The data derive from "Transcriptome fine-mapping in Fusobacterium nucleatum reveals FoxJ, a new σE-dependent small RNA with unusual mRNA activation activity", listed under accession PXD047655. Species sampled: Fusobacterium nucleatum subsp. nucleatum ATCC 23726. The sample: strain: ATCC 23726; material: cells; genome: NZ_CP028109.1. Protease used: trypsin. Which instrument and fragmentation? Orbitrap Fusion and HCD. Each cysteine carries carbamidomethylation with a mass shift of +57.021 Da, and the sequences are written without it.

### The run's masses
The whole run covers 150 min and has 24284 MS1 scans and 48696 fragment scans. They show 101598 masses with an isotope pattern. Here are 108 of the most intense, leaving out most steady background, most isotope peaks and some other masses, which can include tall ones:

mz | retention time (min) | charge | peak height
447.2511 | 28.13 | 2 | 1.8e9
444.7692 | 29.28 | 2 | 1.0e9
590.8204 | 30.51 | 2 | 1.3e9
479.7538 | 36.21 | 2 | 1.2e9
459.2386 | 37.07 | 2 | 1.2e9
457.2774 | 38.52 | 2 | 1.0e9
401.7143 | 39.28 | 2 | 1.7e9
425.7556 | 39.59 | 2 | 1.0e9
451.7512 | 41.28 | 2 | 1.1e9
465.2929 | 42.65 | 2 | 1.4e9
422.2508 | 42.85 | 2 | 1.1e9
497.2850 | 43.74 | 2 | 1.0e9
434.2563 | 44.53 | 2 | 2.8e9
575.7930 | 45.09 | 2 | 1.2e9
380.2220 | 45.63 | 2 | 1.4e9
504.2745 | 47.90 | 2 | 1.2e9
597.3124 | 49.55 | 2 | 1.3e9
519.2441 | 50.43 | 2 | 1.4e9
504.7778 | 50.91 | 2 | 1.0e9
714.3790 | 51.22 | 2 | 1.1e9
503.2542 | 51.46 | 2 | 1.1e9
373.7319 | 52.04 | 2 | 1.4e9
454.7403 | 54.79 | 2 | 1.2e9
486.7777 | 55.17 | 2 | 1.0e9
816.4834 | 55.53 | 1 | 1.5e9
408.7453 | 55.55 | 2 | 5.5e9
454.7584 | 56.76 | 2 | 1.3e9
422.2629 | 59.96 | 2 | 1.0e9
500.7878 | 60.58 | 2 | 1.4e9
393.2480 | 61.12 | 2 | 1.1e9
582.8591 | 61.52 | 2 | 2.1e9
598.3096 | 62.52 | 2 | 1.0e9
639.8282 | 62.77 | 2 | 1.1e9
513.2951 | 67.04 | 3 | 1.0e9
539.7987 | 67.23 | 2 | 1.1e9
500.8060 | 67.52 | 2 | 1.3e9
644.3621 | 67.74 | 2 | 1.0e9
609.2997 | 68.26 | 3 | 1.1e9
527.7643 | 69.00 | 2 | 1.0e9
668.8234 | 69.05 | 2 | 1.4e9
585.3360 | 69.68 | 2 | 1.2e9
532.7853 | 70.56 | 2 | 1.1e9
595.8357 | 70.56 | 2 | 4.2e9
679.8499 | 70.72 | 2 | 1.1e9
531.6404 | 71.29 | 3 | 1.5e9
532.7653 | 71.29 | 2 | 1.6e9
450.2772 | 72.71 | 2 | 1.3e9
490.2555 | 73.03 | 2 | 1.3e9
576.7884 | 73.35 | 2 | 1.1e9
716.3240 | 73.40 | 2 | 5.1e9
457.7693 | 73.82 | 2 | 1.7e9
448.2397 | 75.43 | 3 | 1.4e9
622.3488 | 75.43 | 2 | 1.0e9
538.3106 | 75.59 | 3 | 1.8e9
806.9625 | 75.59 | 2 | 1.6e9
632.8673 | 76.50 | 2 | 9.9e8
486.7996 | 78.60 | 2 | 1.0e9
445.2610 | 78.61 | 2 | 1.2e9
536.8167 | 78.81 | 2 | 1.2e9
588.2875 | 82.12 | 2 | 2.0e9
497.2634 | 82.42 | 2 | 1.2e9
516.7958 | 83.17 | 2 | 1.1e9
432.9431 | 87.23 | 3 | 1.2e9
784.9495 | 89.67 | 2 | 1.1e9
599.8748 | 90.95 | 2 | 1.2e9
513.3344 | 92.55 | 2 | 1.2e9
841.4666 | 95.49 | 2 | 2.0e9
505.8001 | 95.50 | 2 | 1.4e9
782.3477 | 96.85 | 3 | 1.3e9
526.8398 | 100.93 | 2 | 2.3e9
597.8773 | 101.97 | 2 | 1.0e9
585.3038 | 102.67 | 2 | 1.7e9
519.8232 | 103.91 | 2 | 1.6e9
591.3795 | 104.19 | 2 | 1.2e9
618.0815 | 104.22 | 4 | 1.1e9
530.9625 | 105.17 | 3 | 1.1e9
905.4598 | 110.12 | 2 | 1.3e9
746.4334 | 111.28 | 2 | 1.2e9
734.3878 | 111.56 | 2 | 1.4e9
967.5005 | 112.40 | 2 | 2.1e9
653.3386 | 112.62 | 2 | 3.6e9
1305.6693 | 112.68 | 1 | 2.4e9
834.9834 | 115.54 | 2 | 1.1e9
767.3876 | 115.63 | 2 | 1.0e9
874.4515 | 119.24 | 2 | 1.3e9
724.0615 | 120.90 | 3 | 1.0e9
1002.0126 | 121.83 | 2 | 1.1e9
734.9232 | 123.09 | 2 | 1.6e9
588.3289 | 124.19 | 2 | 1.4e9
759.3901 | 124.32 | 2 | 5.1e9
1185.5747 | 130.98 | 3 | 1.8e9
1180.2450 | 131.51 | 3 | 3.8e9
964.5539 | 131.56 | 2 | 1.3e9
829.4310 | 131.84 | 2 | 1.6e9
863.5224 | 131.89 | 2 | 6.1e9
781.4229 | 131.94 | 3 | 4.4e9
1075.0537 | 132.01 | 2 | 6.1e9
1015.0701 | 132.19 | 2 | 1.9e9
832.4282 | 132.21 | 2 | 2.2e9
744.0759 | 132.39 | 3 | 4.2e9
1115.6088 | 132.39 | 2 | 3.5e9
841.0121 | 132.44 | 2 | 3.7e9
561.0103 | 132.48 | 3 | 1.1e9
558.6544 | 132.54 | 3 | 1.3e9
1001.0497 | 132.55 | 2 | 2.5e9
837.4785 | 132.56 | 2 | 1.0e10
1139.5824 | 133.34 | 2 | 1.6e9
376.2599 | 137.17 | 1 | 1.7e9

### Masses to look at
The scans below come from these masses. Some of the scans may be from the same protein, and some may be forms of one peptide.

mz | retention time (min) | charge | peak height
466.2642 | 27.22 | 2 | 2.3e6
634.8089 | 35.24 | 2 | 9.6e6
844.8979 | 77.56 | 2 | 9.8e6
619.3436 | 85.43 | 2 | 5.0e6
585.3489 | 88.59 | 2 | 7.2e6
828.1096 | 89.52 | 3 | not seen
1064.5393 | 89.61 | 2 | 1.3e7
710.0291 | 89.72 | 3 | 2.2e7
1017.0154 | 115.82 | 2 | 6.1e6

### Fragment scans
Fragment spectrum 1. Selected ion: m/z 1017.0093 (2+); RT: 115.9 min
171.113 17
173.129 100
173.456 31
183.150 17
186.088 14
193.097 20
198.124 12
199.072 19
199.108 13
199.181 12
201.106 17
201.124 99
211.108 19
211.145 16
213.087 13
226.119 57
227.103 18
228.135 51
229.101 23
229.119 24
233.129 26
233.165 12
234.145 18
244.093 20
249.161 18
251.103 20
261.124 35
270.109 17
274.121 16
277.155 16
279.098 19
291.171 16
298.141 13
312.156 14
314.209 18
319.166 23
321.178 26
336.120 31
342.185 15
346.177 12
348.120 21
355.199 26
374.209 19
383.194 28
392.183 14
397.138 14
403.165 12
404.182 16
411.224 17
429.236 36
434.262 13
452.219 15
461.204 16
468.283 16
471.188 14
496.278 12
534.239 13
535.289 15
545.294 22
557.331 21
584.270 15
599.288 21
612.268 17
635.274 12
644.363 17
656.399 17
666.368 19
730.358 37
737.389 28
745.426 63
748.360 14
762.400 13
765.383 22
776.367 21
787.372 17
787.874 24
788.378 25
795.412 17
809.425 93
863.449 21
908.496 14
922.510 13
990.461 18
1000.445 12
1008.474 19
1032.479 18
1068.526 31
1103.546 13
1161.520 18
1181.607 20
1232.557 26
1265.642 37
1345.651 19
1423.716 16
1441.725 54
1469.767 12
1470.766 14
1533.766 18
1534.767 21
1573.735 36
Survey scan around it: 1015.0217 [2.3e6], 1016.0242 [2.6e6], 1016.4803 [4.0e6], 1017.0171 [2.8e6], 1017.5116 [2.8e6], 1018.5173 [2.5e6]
Best match: none found

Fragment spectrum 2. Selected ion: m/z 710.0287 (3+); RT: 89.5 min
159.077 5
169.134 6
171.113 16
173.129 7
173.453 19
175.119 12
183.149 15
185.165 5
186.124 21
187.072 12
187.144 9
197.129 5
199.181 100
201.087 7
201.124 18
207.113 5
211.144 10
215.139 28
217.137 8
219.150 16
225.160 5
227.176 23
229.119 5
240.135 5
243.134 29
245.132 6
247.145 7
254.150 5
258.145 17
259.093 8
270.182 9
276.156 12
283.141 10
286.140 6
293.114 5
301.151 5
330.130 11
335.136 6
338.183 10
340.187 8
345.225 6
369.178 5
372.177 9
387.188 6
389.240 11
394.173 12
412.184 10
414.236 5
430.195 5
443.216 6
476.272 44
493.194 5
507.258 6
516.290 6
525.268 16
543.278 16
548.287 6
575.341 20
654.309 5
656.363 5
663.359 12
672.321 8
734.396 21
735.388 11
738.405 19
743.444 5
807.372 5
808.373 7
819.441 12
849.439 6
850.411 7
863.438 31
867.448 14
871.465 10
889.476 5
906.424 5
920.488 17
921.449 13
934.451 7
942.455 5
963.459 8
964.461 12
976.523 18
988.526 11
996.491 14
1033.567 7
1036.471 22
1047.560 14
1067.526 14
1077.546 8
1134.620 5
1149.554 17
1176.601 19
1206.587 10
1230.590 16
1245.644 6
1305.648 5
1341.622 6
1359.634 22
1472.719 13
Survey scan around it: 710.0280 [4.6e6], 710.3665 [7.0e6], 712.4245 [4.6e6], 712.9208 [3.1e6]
Best match: LIEDGKIEYAEEYVSLEK - 99%
Source protein: Uncharacterized protein (HMPREF0397_2104, D5RFW9)
Peak identities: a2 = 199.181 | y4 = 476.272 | b2 = 227.176 | y11 = 1359.634 | y5 = 575.341 | y6 = 738.405 | y2-H2O = 258.145 | y10 = 1230.590 | y9 = 1067.526 | y8 = 996.491 | y7 = 867.448 | y12 = 1472.719 | y2 = 276.156 | internal AEE = 330.130 | y3 = 389.240 | y11-H2O = 1341.622 | y7-H2O = 849.439 | internal EYAE = 493.194 | internal DGK = 301.151 | y16-H2O^2 = 942.455 | internal EDGK = 430.195 | internal DGKI = 414.236 | b6 = 656.363

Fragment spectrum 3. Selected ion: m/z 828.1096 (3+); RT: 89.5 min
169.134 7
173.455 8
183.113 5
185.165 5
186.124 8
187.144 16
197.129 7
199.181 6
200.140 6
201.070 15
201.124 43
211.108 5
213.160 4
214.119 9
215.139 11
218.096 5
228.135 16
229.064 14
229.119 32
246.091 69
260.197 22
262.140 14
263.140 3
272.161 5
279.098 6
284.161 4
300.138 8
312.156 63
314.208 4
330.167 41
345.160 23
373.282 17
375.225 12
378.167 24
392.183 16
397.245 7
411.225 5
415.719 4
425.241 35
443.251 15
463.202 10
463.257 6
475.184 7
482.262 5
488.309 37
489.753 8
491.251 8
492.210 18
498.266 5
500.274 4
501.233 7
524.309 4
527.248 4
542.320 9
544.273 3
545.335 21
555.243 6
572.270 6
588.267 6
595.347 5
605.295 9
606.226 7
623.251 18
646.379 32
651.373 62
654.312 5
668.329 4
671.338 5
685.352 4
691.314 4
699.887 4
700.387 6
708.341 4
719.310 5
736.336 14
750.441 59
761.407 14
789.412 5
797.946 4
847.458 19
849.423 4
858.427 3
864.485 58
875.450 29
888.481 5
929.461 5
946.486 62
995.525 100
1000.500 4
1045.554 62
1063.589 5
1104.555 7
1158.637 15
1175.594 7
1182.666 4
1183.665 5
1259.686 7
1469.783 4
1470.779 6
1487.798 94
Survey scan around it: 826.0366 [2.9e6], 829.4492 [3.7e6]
Best match: LNISSQHLGLLQASEVEDLREK as its M+3 isotope - 25%; alternatively LNISSQHLGLLQ[Deamidated]ASEVEDLREK as its M+2 isotope - 20%; alternatively LN[Deamidated]ISSQHLGLLQASEVEDLREK as its M+2 isotope - 10%; alternatively something unlisted - 45%
The extra dalton could be deamidation or an isotope peak.
Source protein: Cobyrinate a,c-diamide synthase (cbiA, Q8R659), if the peptide is right
Peak identities (top candidate): b2 = 228.135 | y9 = 1104.555 | y10 = 1175.594 | a2 = 200.140 | b2-NH3 = 211.108 | y6 = 789.412 | b10 = 1063.589 | y7 = 888.481 | b4-NH3 = 411.225 | y8-NH3 = 1000.500 | y9-NH3^2 = 544.273

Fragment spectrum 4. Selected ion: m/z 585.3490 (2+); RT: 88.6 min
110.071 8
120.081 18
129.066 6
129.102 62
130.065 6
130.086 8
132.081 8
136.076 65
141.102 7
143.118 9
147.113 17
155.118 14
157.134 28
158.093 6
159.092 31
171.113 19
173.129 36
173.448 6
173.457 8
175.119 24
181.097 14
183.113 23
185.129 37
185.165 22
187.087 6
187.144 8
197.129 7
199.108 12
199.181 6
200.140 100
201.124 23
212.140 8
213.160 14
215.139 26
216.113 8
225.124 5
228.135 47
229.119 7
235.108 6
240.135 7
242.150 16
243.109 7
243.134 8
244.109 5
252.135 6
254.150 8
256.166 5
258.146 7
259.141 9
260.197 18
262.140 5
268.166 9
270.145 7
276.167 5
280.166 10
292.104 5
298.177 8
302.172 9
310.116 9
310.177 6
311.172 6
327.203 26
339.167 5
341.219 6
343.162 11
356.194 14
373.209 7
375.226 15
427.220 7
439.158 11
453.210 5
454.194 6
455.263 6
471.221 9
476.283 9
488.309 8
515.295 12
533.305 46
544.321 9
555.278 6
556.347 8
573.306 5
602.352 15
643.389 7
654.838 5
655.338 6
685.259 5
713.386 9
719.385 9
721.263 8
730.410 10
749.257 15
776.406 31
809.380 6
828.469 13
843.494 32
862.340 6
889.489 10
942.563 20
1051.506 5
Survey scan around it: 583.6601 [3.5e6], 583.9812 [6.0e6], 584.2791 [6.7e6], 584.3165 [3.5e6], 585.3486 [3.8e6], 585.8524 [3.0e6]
Best match: NLVLQNIDLK - 99%
Source protein: Cobyrinate a,c-diamide synthase (cbiA, Q8R659)
Peak identities: a2 = 200.140 | y1-H2O = 129.102 | b2 = 228.135 | y7 = 843.494 | b3 = 327.203 | y8 = 942.563 | y2 = 260.197 | y1 = 147.113 | y3 = 375.226 | y5 = 602.352 | internal LQN = 356.194 | internal NID = 343.162 | y6 = 730.410 | y6-NH3 = 713.386 | internal QNID = 471.221 | y4 = 488.309 | y1-NH3 = 130.086 | internal VLQ = 341.219 | internal VLQN = 455.263 | b3-NH3 = 310.177
Apparently also in the isolation window: GDHEM[Oxidation]YLLGWGTVTR/3 at m/z 584.28, with y1 = 175.119 | y2 = 276.167 | b3 = 310.116 | b4 = 439.158 | y4 = 476.283 | y5 = 533.305 | y6 = 719.385 | b6 = 749.257 | y7 = 776.406 | b7 = 862.340 | y8 = 889.489

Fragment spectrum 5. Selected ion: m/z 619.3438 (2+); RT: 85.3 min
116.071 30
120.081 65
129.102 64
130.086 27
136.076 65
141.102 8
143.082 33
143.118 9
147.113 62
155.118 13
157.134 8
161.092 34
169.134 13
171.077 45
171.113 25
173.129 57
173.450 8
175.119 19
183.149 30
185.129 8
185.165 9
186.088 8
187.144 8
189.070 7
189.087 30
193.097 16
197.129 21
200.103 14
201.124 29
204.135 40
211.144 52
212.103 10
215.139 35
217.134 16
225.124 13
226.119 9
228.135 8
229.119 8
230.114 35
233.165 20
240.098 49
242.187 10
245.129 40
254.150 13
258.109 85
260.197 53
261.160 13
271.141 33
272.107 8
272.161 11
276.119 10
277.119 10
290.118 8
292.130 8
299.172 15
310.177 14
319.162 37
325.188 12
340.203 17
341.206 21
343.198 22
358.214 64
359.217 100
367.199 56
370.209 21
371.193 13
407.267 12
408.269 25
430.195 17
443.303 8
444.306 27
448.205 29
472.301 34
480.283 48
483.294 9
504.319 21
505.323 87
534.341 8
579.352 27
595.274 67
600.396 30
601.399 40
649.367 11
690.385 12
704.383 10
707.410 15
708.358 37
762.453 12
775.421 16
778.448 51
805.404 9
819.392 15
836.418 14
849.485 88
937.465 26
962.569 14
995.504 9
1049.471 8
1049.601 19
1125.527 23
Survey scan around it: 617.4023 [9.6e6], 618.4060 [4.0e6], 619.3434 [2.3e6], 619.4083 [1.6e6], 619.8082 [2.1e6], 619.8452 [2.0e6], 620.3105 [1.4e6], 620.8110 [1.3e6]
Best match: STSIAAQVLGYK - 99%
Source protein: Cobyrinate a,c-diamide synthase (cbiA, Q8R659)
Peak identities: y8 = 849.485 | b3-H2O = 258.109 | imm. Y = 136.076 | y1-H2O = 129.102 | y1 = 147.113 | y3 = 367.199 | y7 = 778.448 | y4 = 480.283 | b2-H2O = 171.077 | a2 = 161.092 | internal AAQ = 271.141 | b2 = 189.087 | y1-NH3 = 130.086 | y5 = 579.352 | internal SIAA = 343.198 | internal AAQV = 370.209 | y10 = 1049.601 | internal AQV = 299.172 | y6 = 707.410 | y2 = 310.177 | y9 = 962.569 | b4-H2O = 371.193 | internal SIA-H2O = 254.150 | y6-NH3 = 690.385 | internal SIA = 272.161 | b3 = 276.119

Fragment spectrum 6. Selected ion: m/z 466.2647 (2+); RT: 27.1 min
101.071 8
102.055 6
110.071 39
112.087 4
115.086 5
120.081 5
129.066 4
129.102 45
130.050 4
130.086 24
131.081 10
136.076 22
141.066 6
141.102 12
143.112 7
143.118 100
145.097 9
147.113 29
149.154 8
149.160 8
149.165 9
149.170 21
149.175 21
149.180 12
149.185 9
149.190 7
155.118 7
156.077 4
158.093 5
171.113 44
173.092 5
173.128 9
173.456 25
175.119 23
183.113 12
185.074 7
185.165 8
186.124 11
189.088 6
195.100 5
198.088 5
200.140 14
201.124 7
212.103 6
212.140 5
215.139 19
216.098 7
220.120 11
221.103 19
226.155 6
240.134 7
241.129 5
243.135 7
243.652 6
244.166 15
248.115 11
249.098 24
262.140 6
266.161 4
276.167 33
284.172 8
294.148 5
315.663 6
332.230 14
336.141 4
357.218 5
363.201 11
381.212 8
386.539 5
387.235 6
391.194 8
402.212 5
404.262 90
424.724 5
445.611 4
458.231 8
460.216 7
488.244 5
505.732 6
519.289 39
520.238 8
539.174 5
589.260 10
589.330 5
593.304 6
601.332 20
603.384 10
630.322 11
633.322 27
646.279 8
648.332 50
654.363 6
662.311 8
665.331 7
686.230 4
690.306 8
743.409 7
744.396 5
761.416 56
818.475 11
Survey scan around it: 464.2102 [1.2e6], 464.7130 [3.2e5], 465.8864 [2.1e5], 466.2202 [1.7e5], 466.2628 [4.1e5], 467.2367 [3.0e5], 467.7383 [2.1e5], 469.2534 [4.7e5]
Best match: AVLEDTRK - 85%; alternatively something unlisted - 15%
Source protein: Cobyrinate a,c-diamide synthase (cbiA, Q8R659)
Peak identities: a2 = 143.118 | y3 = 404.262 | y6 = 761.416 | y5 = 648.332 | y1-H2O = 129.102 | b2 = 171.113 | y4 = 519.289 | y1 = 147.113 | y1-NH3 = 130.086 | y5-H2O = 630.322 | y6^2 = 381.212 | y6-H2O = 743.409 | y3-NH3 = 387.235 | imm. E = 102.055 | y5-H2O^2 = 315.663 | y6-NH3 = 744.396 | imm. R-NH3 = 112.087

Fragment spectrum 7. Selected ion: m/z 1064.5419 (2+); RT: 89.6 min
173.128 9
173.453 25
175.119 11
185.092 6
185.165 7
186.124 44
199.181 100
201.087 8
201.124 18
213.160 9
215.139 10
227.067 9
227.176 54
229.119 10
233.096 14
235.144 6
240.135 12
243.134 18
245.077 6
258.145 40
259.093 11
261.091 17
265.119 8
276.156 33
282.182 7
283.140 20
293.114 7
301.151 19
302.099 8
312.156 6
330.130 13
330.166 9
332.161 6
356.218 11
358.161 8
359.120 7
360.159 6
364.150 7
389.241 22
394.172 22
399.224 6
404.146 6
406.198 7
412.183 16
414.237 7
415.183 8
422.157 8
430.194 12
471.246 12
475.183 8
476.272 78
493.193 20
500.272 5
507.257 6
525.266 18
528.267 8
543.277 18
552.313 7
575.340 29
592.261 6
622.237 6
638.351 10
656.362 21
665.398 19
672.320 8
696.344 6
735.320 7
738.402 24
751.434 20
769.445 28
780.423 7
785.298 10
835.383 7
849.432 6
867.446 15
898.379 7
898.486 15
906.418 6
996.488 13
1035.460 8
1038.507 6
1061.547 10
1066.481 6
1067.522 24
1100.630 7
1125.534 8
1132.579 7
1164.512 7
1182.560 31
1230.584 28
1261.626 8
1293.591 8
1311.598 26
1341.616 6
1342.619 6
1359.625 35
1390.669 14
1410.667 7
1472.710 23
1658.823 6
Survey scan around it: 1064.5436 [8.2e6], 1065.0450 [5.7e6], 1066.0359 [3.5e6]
The same neutral mass as scan 2, in a different charge state and at about the same time. Recurring here: scan 2's y5, y6, y7, y8, y9, y10, y11 and y12.
Best match: LIEDGKIEYAEEYVSLEK - 99%
Source protein: Uncharacterized protein (HMPREF0397_2104, D5RFW9)
Peak identities: a2 = 199.181 | y4 = 476.272 | b2 = 227.176 | internal GK = 186.124 | y2-H2O = 258.145 | y11 = 1359.625 | y2 = 276.156 | y5 = 575.340 | b7 = 769.445 | y10 = 1230.584 | y9 = 1067.522 | y6 = 738.402 | y12 = 1472.710 | y3 = 389.241 | b6 = 656.362 | internal EYAE = 493.193 | b7-H2O = 751.434 | internal DGK = 301.151 | y9-H2O^2 = 525.266 | internal SL = 201.124 | internal IE = 243.134 | b8 = 898.486 | y7 = 867.446 | b12 = 1390.669 | y8 = 996.488 | internal AEE = 330.130 | b4 = 471.246 | internal EDGK = 430.194 | internal EE = 259.093 | b3 = 356.218 | b6-H2O = 638.351 | b9 = 1061.547 | internal IE-CO = 215.139 | internal SL-CO = 173.128 | internal SLE = 330.166 | internal ED-H2O = 227.067 | internal IED = 358.161 | internal EDG = 302.099 | b11 = 1261.626 | internal EEY = 422.157 | internal IEDG = 415.183 | b5 = 528.267 | internal EY-CO = 265.119 | internal AE = 201.087 | internal EY = 293.114 | b10 = 1132.579 | internal DGKI = 414.237 | internal EYA = 364.150 | internal IEY = 406.198 | internal EEY-H2O = 404.146 | y7-H2O = 849.432 | y11-NH3 = 1342.619 | internal SLE-H2O = 312.156 | y11-H2O = 1341.616 | internal ED = 245.077 | a5 = 500.272

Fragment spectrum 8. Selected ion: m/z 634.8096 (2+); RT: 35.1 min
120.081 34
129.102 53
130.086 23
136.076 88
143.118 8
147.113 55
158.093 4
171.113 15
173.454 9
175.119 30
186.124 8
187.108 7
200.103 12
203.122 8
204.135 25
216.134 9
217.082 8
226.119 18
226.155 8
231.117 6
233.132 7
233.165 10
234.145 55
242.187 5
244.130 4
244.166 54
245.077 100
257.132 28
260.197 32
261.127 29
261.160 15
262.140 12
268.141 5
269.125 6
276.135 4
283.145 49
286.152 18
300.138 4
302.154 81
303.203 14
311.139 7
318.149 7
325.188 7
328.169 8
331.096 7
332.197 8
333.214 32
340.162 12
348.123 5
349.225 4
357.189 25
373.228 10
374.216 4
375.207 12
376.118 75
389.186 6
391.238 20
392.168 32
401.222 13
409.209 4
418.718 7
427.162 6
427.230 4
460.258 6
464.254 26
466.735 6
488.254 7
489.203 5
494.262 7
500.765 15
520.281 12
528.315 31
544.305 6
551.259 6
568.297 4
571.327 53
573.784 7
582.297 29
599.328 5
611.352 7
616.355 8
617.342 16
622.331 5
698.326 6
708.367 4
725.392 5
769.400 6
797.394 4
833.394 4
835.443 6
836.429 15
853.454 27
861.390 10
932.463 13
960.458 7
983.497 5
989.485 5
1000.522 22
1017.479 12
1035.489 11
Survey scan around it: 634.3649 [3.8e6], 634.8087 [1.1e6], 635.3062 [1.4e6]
Best match: no reliable match

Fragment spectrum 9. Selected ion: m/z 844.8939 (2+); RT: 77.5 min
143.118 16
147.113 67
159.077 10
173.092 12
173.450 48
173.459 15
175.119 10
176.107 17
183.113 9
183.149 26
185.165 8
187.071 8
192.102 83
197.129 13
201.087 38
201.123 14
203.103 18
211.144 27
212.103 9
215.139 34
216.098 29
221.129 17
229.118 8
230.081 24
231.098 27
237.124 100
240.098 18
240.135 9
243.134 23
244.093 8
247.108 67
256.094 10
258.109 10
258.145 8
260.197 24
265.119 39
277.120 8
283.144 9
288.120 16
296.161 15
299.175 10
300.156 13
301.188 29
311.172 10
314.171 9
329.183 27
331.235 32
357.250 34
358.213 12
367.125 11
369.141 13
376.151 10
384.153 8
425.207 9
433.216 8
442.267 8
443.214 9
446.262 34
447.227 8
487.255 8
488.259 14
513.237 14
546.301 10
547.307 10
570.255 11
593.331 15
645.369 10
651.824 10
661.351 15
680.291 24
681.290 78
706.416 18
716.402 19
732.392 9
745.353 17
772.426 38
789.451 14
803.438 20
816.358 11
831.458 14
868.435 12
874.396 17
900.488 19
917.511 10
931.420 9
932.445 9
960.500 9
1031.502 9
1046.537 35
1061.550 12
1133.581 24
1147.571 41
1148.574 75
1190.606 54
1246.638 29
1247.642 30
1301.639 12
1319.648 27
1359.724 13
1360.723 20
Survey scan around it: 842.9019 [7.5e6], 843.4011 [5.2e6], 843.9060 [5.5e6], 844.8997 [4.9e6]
Best match: no confident match

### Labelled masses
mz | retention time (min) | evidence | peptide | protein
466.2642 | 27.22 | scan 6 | AVLEDTRK | cbiA
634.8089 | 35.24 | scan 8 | unknown | -
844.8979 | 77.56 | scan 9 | unknown | -
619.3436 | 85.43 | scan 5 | STSIAAQVLGYK | cbiA
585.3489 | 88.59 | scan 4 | NLVLQNIDLK | cbiA
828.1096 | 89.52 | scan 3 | LNISSQHLGLLQASEVEDLREK as its M+3 isotope (only a guess) | cbiA, if the peptide is right
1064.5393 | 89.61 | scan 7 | LIEDGKIEYAEEYVSLEK | Uncharacterized protein (D5RFW9)
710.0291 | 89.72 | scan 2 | LIEDGKIEYAEEYVSLEK | Uncharacterized protein (D5RFW9)
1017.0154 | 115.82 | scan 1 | unknown | -

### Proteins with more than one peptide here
- Scans 4, 5 and 6: 3 peptides of Cobyrinate a,c-diamide synthase (cbiA, Q8R659). These scans cover residues 119-130, 204-213 and 397-404 of its 444 residues. Scan 3 may belong here too.